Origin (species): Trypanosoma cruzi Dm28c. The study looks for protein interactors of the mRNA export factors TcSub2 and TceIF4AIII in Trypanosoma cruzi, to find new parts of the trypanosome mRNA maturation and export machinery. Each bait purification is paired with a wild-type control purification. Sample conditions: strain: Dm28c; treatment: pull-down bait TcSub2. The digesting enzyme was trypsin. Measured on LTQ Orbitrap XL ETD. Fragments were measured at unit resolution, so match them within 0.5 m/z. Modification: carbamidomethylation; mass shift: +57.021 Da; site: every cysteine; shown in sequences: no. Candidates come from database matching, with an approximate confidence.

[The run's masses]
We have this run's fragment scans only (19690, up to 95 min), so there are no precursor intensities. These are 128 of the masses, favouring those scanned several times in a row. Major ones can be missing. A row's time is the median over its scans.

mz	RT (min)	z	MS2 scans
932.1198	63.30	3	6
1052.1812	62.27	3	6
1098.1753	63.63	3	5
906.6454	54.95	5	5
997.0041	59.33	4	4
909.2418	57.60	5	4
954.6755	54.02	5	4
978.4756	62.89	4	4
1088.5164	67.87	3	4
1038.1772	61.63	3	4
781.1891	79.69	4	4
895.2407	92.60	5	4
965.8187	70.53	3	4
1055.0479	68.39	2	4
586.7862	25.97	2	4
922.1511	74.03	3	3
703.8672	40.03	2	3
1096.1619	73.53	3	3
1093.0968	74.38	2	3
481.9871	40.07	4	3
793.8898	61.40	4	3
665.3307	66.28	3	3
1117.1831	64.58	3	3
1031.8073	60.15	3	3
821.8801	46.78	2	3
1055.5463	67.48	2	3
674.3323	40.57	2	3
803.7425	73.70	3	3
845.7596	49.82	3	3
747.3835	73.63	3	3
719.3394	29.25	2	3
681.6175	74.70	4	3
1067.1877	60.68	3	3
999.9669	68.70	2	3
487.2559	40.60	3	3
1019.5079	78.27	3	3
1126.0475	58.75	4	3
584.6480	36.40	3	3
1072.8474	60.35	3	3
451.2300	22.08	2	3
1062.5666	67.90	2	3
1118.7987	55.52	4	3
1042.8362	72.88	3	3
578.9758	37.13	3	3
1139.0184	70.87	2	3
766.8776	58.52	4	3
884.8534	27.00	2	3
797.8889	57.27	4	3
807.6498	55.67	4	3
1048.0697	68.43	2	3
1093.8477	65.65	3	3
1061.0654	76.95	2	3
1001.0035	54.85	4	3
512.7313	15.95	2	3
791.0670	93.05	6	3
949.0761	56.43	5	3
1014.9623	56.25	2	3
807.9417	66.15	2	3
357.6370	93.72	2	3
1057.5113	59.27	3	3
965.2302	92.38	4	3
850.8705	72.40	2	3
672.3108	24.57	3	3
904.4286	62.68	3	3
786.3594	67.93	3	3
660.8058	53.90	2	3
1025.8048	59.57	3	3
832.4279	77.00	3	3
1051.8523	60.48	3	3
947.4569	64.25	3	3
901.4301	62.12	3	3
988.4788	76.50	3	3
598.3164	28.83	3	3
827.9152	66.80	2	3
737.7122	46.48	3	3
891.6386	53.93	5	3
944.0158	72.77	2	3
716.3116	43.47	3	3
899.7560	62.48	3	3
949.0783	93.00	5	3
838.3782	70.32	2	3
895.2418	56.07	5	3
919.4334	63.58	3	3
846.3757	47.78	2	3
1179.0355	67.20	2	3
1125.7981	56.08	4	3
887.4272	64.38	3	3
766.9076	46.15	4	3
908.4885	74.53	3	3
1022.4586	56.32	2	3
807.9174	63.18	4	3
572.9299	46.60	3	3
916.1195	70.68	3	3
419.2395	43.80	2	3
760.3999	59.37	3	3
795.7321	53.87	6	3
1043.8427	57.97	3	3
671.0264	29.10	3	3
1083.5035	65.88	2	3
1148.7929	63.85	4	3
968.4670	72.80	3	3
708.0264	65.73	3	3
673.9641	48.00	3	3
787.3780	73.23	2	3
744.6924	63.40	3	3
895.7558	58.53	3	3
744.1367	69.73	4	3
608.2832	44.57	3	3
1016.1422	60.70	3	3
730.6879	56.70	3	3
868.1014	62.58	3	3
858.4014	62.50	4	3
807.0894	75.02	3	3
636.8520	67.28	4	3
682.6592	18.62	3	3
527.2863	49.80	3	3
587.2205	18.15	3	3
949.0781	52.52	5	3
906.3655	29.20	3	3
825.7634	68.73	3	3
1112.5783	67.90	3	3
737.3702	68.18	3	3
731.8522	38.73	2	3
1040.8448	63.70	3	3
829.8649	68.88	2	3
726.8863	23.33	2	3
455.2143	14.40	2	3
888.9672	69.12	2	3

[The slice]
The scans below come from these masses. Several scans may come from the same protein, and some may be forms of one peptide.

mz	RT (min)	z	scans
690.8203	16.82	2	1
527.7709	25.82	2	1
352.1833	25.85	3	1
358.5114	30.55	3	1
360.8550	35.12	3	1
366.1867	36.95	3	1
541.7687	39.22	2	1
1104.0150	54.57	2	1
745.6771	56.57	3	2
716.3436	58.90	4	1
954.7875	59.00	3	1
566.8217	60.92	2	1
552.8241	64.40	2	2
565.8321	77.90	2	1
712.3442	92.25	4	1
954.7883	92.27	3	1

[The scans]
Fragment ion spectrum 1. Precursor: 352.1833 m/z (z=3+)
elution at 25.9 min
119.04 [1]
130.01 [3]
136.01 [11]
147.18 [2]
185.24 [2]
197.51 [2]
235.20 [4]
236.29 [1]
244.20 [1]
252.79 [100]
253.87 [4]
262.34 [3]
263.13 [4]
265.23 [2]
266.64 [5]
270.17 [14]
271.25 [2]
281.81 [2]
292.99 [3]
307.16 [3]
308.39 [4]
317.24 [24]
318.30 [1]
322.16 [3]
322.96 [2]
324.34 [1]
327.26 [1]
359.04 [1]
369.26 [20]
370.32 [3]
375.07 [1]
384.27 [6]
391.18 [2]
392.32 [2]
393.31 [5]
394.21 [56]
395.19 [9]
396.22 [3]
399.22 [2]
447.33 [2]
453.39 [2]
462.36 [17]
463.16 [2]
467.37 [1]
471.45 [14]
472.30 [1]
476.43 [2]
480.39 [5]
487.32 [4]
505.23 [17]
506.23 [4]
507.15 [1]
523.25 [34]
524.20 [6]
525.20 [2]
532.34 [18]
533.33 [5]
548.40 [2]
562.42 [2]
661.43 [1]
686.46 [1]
First choice: LRVYESCK, 0.99
Protein: RNA helicase (TCDM_04204, V5B1V6)
Assignments: 147.18 y1 +K | 307.16 y2 +C | 394.21 y3 +S | 523.25 y4 +E | 262.34 y4(2+) | 393.31 y6(2+) +VY | 471.45 y7(2+) +R | 270.17 b2 +LR | 369.26 b3 +V | 532.34 b4 +Y | 266.64 b4(2+) | 505.23 y4-H2O | 462.36 y7-H2O(2+) | 136.01 imm(Y) | 370.32 b3 13C | 395.19 y3 13C | 524.20 y4 13C | 533.33 b4 13C

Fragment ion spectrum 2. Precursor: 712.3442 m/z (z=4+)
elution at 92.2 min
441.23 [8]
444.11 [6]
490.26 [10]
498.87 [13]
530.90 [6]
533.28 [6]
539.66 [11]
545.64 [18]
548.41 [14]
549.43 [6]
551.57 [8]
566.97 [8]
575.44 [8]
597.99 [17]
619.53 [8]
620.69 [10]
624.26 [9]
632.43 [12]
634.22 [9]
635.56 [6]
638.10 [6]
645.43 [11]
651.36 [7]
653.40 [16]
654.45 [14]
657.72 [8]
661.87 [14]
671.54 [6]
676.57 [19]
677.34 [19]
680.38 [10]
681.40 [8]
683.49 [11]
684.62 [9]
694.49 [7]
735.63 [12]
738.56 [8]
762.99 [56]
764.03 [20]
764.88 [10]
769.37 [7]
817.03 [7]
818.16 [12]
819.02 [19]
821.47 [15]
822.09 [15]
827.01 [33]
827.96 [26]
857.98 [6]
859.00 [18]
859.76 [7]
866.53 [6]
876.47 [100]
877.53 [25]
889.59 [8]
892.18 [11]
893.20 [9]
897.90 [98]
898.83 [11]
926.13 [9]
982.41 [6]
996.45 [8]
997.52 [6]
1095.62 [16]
First choice: GVDIDRINLVVQFDMASDADSCLHR, 0.99
Protein: RNA helicase (TCDM_04204, V5B1V6)
Assignments: 530.90 y9(2+) | 762.99 y13(2+) | 827.01 y14(2+) +Q | 876.47 y15(2+) +V | 926.13 y16(2+) +V | 982.41 y17(2+) +L | 897.90 y23(3+) | 996.45 b9 | 498.87 b9(2+) | 1095.62 b10 +V | 548.41 b10(2+) | 597.99 b11(2+) +V | 661.87 b12(2+) +Q | 735.63 b13(2+) +F | 866.53 b8-NH3 | 997.52 b9 13C

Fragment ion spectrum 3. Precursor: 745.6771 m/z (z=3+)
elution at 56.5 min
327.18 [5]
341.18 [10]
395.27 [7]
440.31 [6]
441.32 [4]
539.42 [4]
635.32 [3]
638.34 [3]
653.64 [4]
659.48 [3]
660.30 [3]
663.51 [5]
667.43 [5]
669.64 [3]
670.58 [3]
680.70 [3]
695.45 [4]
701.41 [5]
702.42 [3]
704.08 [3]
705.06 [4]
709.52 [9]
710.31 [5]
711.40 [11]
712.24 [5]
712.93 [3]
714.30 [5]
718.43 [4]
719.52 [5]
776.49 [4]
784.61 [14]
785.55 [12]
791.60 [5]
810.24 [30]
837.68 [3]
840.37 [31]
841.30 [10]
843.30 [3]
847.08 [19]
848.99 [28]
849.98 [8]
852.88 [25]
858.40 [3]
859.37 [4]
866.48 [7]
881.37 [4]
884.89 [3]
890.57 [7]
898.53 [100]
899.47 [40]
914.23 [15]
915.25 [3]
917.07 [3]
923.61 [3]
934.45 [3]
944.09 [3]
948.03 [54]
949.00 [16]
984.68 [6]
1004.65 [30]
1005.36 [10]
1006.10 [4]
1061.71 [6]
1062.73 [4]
First choice: INLVVQFDM(+15.99)AS(+27.99)DADSCLHR, 0.80 or INLVVQFDM(+15.99)ASDADS(+27.99)CLHR, 0.05
These differ only in where the modification sits.
Protein: RNA helicase (TCDM_04204, V5B1V6)
Assignments (top candidate): 858.40 y7 | 711.40 y12(2+) | 784.61 y13(2+) +F | 848.99 y14(2+) +Q | 898.53 y15(2+) +V | 948.03 y16(2+) +V | 1004.65 y17(2+) +L | 1061.71 y18(2+) +N | 341.18 b3 +INL | 440.31 b4 +V | 539.42 b5 +V | 667.43 b6 +Q

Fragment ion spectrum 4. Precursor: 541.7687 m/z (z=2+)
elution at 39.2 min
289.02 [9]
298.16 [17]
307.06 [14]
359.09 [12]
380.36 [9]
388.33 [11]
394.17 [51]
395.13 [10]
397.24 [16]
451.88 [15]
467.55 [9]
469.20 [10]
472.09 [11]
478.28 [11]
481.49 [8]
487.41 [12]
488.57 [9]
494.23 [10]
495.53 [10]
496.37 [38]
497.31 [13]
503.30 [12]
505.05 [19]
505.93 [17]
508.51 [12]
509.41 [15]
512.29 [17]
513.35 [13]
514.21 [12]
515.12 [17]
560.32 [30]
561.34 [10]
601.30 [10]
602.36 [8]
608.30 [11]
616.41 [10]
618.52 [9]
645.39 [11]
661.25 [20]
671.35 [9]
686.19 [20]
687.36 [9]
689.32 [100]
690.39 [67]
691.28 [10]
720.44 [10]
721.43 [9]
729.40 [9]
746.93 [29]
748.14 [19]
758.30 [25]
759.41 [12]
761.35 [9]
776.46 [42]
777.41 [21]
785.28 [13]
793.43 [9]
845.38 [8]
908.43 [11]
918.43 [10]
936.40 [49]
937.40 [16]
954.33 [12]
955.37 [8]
Against scan 1, the neutral mass is about 27.99 Da heavier. The peaks in common include that scan's y2 and y3. Shifted by that mass: that scan's b2 to 298.16, b3 to 397.24, b4 to 560.32.
First choice: (+27.99)-LRVYESCK, 0.90
Protein: RNA helicase (TCDM_04204, V5B1V6)
Assignments: 307.06 y2 +CK | 394.17 y3 +S | 686.19 y5 +YE | 785.28 y6 +V | 298.16 b2 +(+27.99)-LR | 397.24 b3 +V | 560.32 b4 +Y | 689.32 b5 +E | 776.46 b6 +S | 936.40 b7 +C | 671.35 b5-H2O | 918.43 b7-H2O | 395.13 y3 13C | 561.34 b4 13C | 687.36 y5 13C | 777.41 b6 13C | 937.40 b7 13C

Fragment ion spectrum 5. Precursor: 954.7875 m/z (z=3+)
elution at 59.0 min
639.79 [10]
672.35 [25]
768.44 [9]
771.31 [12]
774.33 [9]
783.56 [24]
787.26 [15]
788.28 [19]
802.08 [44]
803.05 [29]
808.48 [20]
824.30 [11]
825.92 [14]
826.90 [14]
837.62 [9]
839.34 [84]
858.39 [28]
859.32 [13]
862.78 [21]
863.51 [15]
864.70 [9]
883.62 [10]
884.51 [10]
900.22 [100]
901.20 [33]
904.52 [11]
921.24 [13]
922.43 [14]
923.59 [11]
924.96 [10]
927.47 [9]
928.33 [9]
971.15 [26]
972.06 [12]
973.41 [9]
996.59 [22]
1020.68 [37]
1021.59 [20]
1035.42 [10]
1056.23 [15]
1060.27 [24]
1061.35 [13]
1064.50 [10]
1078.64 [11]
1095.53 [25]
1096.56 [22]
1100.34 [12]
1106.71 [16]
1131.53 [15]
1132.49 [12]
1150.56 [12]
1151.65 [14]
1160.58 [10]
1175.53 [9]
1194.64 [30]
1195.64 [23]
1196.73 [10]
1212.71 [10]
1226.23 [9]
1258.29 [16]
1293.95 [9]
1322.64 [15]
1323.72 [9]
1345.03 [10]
First choice: GVDIDRINLVVQFDM(+15.99)ASDADSCLHR, 0.99
Protein: RNA helicase (TCDM_04204, V5B1V6)
Assignments: 672.35 y5 | 787.26 y6 +D | 858.39 y7 +A | 973.41 y8 +D | 1131.53 y10 +AS | 884.51 y15(2+) | 996.59 b9 | 1194.64 b11 +VV | 1078.64 b10-NH3 | 859.32 y7 13C | 1132.49 y10 13C | 1195.64 b11 13C

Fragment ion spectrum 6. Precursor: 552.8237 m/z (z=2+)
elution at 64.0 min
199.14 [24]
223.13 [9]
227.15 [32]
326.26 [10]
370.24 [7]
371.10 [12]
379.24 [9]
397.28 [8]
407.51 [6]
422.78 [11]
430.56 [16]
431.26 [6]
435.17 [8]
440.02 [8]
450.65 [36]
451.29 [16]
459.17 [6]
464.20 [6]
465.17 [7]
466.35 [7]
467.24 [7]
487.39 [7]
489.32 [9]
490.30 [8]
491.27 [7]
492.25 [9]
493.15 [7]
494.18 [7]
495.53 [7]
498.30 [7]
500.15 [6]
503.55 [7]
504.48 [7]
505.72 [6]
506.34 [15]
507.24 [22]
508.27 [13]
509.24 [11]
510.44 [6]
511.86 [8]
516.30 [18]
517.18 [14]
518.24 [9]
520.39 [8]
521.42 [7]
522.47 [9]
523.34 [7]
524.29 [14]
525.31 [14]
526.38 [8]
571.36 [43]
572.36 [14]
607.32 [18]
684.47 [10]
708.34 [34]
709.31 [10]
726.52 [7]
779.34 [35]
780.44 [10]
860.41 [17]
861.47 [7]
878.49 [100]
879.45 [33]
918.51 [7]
First choice: IIVATDLFGR, 0.99
Protein: RNA helicase (TCDM_04204, V5B1V6)
Assignments: 492.25 y4 | 607.32 y5 +D | 708.34 y6 +T | 779.34 y7 +A | 878.49 y8 +V | 227.15 b2 +II | 326.26 b3 +V | 397.28 b4 +A | 498.30 b5 +T | 726.52 b7 +DL | 860.41 y8-H2O | 199.14 a2 | 379.24 y3 or b4-H2O | 709.31 y6 13C | 780.44 y7 13C | 879.45 y8 13C

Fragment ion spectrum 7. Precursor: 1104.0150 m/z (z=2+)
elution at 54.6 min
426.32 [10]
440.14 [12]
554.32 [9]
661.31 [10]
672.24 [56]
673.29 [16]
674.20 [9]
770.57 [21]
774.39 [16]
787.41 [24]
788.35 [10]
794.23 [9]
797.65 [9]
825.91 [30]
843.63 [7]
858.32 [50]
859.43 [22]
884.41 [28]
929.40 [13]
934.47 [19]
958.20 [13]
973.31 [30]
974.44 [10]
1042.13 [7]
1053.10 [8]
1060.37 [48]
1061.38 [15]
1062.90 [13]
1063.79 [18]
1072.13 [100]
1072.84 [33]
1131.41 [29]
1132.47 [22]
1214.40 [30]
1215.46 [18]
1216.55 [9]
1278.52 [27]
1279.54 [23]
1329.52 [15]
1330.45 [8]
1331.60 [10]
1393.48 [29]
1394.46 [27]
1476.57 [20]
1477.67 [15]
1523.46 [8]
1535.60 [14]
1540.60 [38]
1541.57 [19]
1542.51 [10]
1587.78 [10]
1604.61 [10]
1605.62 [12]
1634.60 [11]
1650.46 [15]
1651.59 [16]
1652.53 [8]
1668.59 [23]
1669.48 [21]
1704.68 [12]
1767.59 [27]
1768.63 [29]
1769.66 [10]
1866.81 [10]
Compared with scan 5, this peptide measures about 655.33 Da lighter. The peaks in common include scan 5's y5, y6, y7, y8, y10 and y15(2+).
First choice: INLVVQFDM(+15.99)ASDADSCLHR, 0.99
Protein: RNA helicase (TCDM_04204, V5B1V6)
Assignments: 672.24 y5 | 787.41 y6 +D | 858.32 y7 +A | 973.31 y8 +D | 1060.37 y9 +S | 1131.41 y10 +A | 1278.52 y11 +M(+15.99) | 1393.48 y12 +D | 1540.60 y13 +F | 1668.59 y14 +Q | 1767.59 y15 +V | 884.41 y15(2+) | 1866.81 y16 +V | 440.14 b4 | 929.40 b8 | 1535.60 b14 | 825.91 y14-H2O(2+) | 1331.60 b12-H2O | 1604.61 b15-H2O | 1605.62 b15-NH3 | 673.29 y5 13C | 788.35 y6 13C | 859.43 y7 13C | 974.44 y8 13C | 1061.38 y9 13C | 1132.47 y10 13C | 1279.54 y11 13C | 1394.46 y12 13C | 1541.57 y13 13C | 1669.48 y14 13C | 1768.63 y15 13C

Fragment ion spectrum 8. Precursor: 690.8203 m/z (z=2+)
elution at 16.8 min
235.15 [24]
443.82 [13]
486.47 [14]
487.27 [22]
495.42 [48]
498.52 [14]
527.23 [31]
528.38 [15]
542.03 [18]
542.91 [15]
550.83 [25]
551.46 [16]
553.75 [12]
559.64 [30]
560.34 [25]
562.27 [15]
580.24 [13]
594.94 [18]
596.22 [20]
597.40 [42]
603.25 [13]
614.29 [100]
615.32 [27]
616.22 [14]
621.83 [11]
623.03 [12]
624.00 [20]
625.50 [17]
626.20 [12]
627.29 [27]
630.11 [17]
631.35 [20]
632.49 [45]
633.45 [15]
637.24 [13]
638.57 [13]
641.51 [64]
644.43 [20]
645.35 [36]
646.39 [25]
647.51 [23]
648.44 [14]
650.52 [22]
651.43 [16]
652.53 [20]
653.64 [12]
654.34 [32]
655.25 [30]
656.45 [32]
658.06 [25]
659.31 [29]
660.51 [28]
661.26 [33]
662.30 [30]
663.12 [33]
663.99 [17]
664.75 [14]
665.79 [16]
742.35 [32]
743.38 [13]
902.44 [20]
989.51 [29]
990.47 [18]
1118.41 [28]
First choice: VYESCKSNHTR, 0.99
Protein: RNA helicase (TCDM_04204, V5B1V6)
Assignments: 527.23 y4 | 614.29 y5 +S | 742.35 y6 +K | 902.44 y7 +C | 989.51 y8 +S | 495.42 y8(2+) | 1118.41 y9 +E | 641.51 y10(2+) +Y | 596.22 y5-H2O | 235.15 a2 | 528.38 y4 13C | 615.32 y5 13C | 743.38 y6 13C | 990.47 y8 13C

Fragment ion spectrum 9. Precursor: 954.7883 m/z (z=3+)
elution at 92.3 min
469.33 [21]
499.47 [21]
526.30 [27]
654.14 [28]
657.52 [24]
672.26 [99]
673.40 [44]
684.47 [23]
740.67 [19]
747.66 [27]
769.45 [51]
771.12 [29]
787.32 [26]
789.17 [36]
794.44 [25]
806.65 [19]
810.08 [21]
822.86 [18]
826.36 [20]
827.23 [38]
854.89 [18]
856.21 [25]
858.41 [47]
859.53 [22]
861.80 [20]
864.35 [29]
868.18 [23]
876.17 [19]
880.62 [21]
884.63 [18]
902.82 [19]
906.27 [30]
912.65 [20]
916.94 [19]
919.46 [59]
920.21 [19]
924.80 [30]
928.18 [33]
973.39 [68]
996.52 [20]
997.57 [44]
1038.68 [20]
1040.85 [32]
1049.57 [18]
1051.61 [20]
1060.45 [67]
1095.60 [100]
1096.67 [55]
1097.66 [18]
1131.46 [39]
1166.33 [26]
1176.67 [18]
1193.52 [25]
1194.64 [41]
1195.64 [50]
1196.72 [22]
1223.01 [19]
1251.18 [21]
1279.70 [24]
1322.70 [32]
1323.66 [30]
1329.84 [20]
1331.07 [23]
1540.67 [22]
Same precursor as scan 5, but 33 min later. The peaks in common include that scan's b9, b11, y5, y6, y7, y8, y10 and y15(2+).
First choice: GVDIDRINLVVQFDM(+15.99)ASDADSCLHR, 0.90
Protein: RNA helicase (TCDM_04204, V5B1V6)
Assignments: 672.26 y5 | 787.32 y6 +D | 858.41 y7 +A | 973.39 y8 +D | 1060.45 y9 +S | 1131.46 y10 +A | 1540.67 y13 +FDM(+15.99) | 771.12 y13(2+) | 884.63 y15(2+) +VQ | 902.82 y23(3+) | 769.45 b7 | 996.52 b9 +NL | 1095.60 b10 +V | 1194.64 b11 +V | 1322.70 b12 +Q | 1176.67 b11-H2O | 1038.68 b19(2+) or y18-H2O(2+) | 673.40 y5 13C | 859.53 y7 13C | 1096.67 b10 13C | 1323.66 b12 13C

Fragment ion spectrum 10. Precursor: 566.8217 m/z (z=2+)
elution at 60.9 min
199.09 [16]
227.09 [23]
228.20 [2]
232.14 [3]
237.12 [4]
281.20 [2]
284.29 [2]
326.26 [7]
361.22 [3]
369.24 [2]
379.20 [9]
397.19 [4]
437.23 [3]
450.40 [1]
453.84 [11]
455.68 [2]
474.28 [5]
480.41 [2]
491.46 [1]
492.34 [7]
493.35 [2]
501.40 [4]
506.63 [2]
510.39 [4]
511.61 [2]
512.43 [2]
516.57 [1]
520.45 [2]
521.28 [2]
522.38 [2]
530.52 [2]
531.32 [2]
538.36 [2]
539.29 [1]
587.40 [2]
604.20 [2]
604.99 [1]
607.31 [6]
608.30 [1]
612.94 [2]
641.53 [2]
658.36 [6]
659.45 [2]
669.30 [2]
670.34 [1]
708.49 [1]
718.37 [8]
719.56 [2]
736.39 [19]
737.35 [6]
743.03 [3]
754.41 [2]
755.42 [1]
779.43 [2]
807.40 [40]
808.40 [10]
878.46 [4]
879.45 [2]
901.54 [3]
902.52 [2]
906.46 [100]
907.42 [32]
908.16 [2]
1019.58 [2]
Compared with scan 6, this peptide measures about 28.00 Da heavier. Recurring here: scan 6's b2, b3, b4, y4 and y5. Shifted by that mass: scan 6's b7 to 754.41, y6 to 736.39, y7 to 807.40, y8 to 906.46.
First choice: IIVAT(+27.99)DLFGR, 0.90
Protein: RNA helicase (TCDM_04204, V5B1V6)
Assignments: 232.14 y2 +GR | 379.20 y3 +F | 492.34 y4 +L | 607.31 y5 +D | 736.39 y6 +T(+27.99) | 807.40 y7 +A | 906.46 y8 +V | 453.84 y8(2+) | 510.39 y9(2+) +I | 227.09 b2 +II | 326.26 b3 +V | 397.19 b4 +A | 754.41 b7 +T(+27.99)DL | 901.54 b8 +F | 361.22 y3-H2O | 474.28 y4-H2O | 718.37 y6-H2O | 199.09 a2 | 369.24 a4 | 493.35 y4 13C | 608.30 y5 13C | 719.56 y6-H2O 13C | 737.35 y6 13C | 808.40 y7 13C | 902.52 b8 13C | 907.42 y8 13C

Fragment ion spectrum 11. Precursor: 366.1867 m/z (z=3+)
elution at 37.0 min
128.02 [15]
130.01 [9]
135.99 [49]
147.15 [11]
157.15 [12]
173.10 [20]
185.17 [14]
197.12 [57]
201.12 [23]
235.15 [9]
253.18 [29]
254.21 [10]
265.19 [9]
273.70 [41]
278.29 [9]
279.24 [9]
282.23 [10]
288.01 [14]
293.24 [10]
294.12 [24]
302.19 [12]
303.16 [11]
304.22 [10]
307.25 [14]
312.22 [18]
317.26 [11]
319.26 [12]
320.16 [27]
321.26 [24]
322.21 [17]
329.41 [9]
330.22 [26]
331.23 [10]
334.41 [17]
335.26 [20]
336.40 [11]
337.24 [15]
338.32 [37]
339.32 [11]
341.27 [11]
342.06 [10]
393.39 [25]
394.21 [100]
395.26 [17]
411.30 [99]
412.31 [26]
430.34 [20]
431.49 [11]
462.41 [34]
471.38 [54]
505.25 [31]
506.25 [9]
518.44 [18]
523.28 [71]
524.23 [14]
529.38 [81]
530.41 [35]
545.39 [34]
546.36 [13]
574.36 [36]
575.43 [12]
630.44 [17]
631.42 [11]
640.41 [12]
Relative to scan 1, this peptide measures about 42.01 Da heavier. Shared peaks include that scan's y1, y2, y3, y4 and y7(2+). Moved by the same mass, divided by the ion's charge: that scan's b2 to 312.22, b3 to 411.30, b4 to 574.36, b4(2+) to 288.01.
First choice: (+42.01)-LRVYESCK, 0.75
Protein: RNA helicase (TCDM_04204, V5B1V6), if the peptide is right
Assignments: 147.15 y1 +K | 307.25 y2 +C | 394.21 y3 +S | 523.28 y4 +E | 471.38 y7(2+) +RVY | 312.22 b2 +(+42.01)-LR | 411.30 b3 +V | 574.36 b4 +Y | 288.01 b4(2+) | 135.99 imm(Y) | 395.26 y3 13C | 412.31 b3 13C | 524.23 y4 13C | 575.43 b4 13C

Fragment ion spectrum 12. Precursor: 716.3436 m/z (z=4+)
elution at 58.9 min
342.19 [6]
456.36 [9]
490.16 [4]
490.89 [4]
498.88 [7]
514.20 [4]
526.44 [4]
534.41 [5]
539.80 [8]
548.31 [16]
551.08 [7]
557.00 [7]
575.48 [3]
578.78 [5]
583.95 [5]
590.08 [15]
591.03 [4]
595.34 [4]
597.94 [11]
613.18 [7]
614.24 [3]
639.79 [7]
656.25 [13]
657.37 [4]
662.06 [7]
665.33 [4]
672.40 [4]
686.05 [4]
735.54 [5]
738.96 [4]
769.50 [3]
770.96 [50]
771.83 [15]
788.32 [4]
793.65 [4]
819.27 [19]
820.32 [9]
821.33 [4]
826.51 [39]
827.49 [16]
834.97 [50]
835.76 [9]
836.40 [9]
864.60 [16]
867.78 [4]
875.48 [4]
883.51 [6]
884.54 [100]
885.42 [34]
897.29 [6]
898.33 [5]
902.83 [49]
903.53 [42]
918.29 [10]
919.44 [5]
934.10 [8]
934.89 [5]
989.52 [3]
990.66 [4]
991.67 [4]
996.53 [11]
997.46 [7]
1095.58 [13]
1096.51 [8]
The same neutral mass as scan 9, at another charge, but 33 min earlier. Shared peaks include scan 9's b9, b10, y5, y13(2+), y15(2+) and y23(3+).
First choice: GVDIDRINLVVQFDM(+15.99)ASDADSCLHR, 0.99
Protein: RNA helicase (TCDM_04204, V5B1V6)
Assignments: 672.40 y5 | 770.96 y13(2+) | 834.97 y14(2+) +Q | 884.54 y15(2+) +V | 590.08 y15(3+) | 934.10 y16(2+) +V | 990.66 y17(2+) +L | 864.60 y22(3+) | 902.83 y23(3+) +D | 656.25 b6 | 883.51 b8 +IN | 996.53 b9 +L | 1095.58 b10 +V | 548.31 b10(2+) | 597.94 b11(2+) +V | 662.06 b12(2+) +Q | 735.54 b13(2+) +F | 657.37 b6 13C | 997.46 b9 13C | 1096.51 b10 13C

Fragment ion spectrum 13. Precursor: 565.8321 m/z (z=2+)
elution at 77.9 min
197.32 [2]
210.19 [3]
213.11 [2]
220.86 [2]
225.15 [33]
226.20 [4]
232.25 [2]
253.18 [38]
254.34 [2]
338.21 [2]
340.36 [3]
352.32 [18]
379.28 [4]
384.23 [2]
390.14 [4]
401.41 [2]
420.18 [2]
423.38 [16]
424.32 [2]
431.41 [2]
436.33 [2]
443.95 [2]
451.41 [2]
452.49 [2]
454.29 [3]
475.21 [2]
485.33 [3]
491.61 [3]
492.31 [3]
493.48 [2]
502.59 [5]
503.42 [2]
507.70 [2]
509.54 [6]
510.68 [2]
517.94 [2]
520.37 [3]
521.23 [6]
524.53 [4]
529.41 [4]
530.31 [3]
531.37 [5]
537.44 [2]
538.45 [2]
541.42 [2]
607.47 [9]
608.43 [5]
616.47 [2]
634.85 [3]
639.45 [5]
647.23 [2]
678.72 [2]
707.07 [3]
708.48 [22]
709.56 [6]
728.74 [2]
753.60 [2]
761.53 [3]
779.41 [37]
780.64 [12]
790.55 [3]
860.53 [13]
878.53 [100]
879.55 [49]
Compared with scan 6, the neutral mass is about 26.02 Da heavier. The peaks in common include that scan's y4, y5, y6, y7 and y8. Shifted by that mass: that scan's b2 to 253.18, b3 to 352.32, b4 to 423.38, b5 to 524.53.
First choice: (+26.02)-IIVATDLFGR, 0.80
Protein: RNA helicase (TCDM_04204, V5B1V6), if the peptide is right
Assignments: 232.25 y2 +GR | 379.28 y3 +F | 492.31 y4 +L | 607.47 y5 +D | 708.48 y6 +T | 779.41 y7 +A | 878.53 y8 +V | 253.18 b2 +(+26.02)-II | 352.32 b3 +V | 423.38 b4 +A | 524.53 b5 +T | 639.45 b6 +D | 761.53 y7-H2O | 860.53 y8-H2O | 225.15 a2 | 424.32 b4 13C | 608.43 y5 13C | 709.56 y6 13C | 879.55 y8 13C

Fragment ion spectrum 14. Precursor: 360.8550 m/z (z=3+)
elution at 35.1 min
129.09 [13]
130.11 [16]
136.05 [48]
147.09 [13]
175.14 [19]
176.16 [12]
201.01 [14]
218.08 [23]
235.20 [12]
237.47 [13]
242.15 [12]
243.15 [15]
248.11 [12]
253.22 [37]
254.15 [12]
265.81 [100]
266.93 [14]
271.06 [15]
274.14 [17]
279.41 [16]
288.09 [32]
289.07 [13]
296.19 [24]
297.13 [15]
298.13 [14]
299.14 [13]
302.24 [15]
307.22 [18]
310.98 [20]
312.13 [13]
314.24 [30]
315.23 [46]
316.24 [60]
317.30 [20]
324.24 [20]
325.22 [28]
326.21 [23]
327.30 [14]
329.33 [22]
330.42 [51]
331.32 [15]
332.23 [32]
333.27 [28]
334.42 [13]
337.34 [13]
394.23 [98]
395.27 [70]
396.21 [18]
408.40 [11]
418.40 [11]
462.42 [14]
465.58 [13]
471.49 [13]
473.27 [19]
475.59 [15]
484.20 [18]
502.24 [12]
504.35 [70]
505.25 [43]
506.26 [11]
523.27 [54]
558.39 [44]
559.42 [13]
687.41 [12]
Relative to scan 1, this peptide measures about 26.02 Da heavier. The peaks in common include scan 1's y1, y2, y3, y4 and y7(2+). Moved by the same mass: that scan's b2 to 296.19, b4 to 558.39.
First choice: (+26.02)-LRVYESCK, 0.55
Protein: RNA helicase (TCDM_04204, V5B1V6), if the peptide is right
Assignments: 147.09 y1 +K | 307.22 y2 +C | 394.23 y3 +S | 523.27 y4 +E | 471.49 y7(2+) +RVY | 296.19 b2 +(+26.02)-LR | 558.39 b4 +VY | 687.41 b5 +E | 130.11 y1-NH3 | 136.05 imm(Y) | 559.42 b4 13C

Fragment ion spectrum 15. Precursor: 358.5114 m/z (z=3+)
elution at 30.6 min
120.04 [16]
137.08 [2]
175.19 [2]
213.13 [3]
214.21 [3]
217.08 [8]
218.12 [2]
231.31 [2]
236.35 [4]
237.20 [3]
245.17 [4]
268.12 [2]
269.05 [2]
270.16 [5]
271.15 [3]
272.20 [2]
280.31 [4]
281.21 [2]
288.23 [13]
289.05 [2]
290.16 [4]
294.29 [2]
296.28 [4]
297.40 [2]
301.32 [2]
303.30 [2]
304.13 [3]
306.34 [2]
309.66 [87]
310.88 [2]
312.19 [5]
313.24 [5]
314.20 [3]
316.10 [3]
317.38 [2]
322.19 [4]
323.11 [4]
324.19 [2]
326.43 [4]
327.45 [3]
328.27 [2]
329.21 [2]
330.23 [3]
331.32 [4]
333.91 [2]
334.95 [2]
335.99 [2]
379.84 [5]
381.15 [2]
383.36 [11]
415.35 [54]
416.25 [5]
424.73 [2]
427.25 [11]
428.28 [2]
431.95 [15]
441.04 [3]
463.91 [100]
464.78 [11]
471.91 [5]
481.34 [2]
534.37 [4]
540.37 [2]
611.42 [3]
First choice: FPAM(+15.99)AIHS(+27.99)R, 0.90
Protein: RNA helicase (TCDM_04204, V5B1V6)
Assignments: 290.16 y2 +S(+27.99)R | 427.25 y3 +H | 540.37 y4 +I | 611.42 y5 +A | 306.34 y5(2+) | 379.84 y6(2+) +M(+15.99) | 415.35 y7(2+) +A | 463.91 y8(2+) +P | 309.66 y8(3+) | 245.17 b2 +FP | 316.10 b3 +A | 534.37 b5 +M(+15.99)A | 217.08 a2 | 288.23 a3 | 120.04 imm(F) | 428.28 y3 13C

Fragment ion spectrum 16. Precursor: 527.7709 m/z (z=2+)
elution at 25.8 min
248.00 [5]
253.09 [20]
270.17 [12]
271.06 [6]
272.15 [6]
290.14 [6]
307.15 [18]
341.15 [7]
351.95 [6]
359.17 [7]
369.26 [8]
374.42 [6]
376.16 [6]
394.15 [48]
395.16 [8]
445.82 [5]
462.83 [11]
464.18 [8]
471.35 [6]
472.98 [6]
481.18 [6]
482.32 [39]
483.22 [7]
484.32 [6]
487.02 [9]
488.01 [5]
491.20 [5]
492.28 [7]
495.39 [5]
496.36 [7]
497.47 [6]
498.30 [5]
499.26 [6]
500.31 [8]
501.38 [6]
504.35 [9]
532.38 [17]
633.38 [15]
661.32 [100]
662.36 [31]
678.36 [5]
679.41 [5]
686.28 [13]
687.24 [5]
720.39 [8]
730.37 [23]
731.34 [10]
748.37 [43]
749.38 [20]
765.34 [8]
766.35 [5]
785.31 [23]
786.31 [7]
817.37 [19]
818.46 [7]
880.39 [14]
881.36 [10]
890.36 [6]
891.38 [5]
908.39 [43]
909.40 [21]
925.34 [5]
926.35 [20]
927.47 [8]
Same neutral mass as scan 1, at another charge and at about the same time. Shared peaks include that scan's b2, b3, b4, y2 and y3.
First choice: LRVYESCK, 0.99
Protein: RNA helicase (TCDM_04204, V5B1V6)
Assignments: 307.15 y2 +CK | 394.15 y3 +S | 686.28 y5 +YE | 785.31 y6 +V | 270.17 b2 +LR | 369.26 b3 +V | 532.38 b4 +Y | 661.32 b5 +E | 748.37 b6 +S | 908.39 b7 +C | 290.14 y2-NH3 | 376.16 y3-H2O | 253.09 b2-NH3 | 730.37 b6-H2O | 890.36 b7-H2O | 341.15 a3 | 504.35 a4 | 633.38 a5 | 720.39 a6 | 880.39 a7 | 395.16 y3 13C | 662.36 b5 13C | 687.24 y5 13C | 749.38 b6 13C | 786.31 y6 13C | 909.40 b7 13C

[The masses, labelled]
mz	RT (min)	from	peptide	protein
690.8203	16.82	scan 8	VYESCKSNHTR	RNA helicase (V5B1V6)
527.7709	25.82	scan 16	LRVYESCK	RNA helicase (V5B1V6)
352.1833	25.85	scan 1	LRVYESCK	RNA helicase (V5B1V6)
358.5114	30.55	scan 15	FPAM(+15.99)AIHS(+27.99)R	RNA helicase (V5B1V6)
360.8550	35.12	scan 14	(+26.02)-LRVYESCK (uncertain)	RNA helicase (V5B1V6), if the peptide is right
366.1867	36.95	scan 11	(+42.01)-LRVYESCK (uncertain)	RNA helicase (V5B1V6), if the peptide is right
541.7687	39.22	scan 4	(+27.99)-LRVYESCK	RNA helicase (V5B1V6)
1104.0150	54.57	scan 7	INLVVQFDM(+15.99)ASDADSCLHR	RNA helicase (V5B1V6)
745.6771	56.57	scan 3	INLVVQFDM(+15.99)AS(+27.99)DADSCLHR (site uncertain)	RNA helicase (V5B1V6)
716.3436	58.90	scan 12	GVDIDRINLVVQFDM(+15.99)ASDADSCLHR	RNA helicase (V5B1V6)
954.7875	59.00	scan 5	GVDIDRINLVVQFDM(+15.99)ASDADSCLHR	RNA helicase (V5B1V6)
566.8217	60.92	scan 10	IIVAT(+27.99)DLFGR	RNA helicase (V5B1V6)
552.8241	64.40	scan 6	IIVATDLFGR	RNA helicase (V5B1V6)
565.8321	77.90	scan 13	(+26.02)-IIVATDLFGR (uncertain)	RNA helicase (V5B1V6), if the peptide is right
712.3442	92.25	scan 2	GVDIDRINLVVQFDMASDADSCLHR	RNA helicase (V5B1V6)
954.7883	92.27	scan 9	GVDIDRINLVVQFDM(+15.99)ASDADSCLHR	RNA helicase (V5B1V6)

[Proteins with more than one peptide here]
- Scans 1, 2, 3, 4, 5, 6, 7, 8, 9, 10, 12, 15 and 16: 6 peptides of RNA helicase (TCDM_04204, V5B1V6). These scans cover residues 308-316 and 323-370 of its 436 residues. Scans 11, 13 and 14 may belong here too.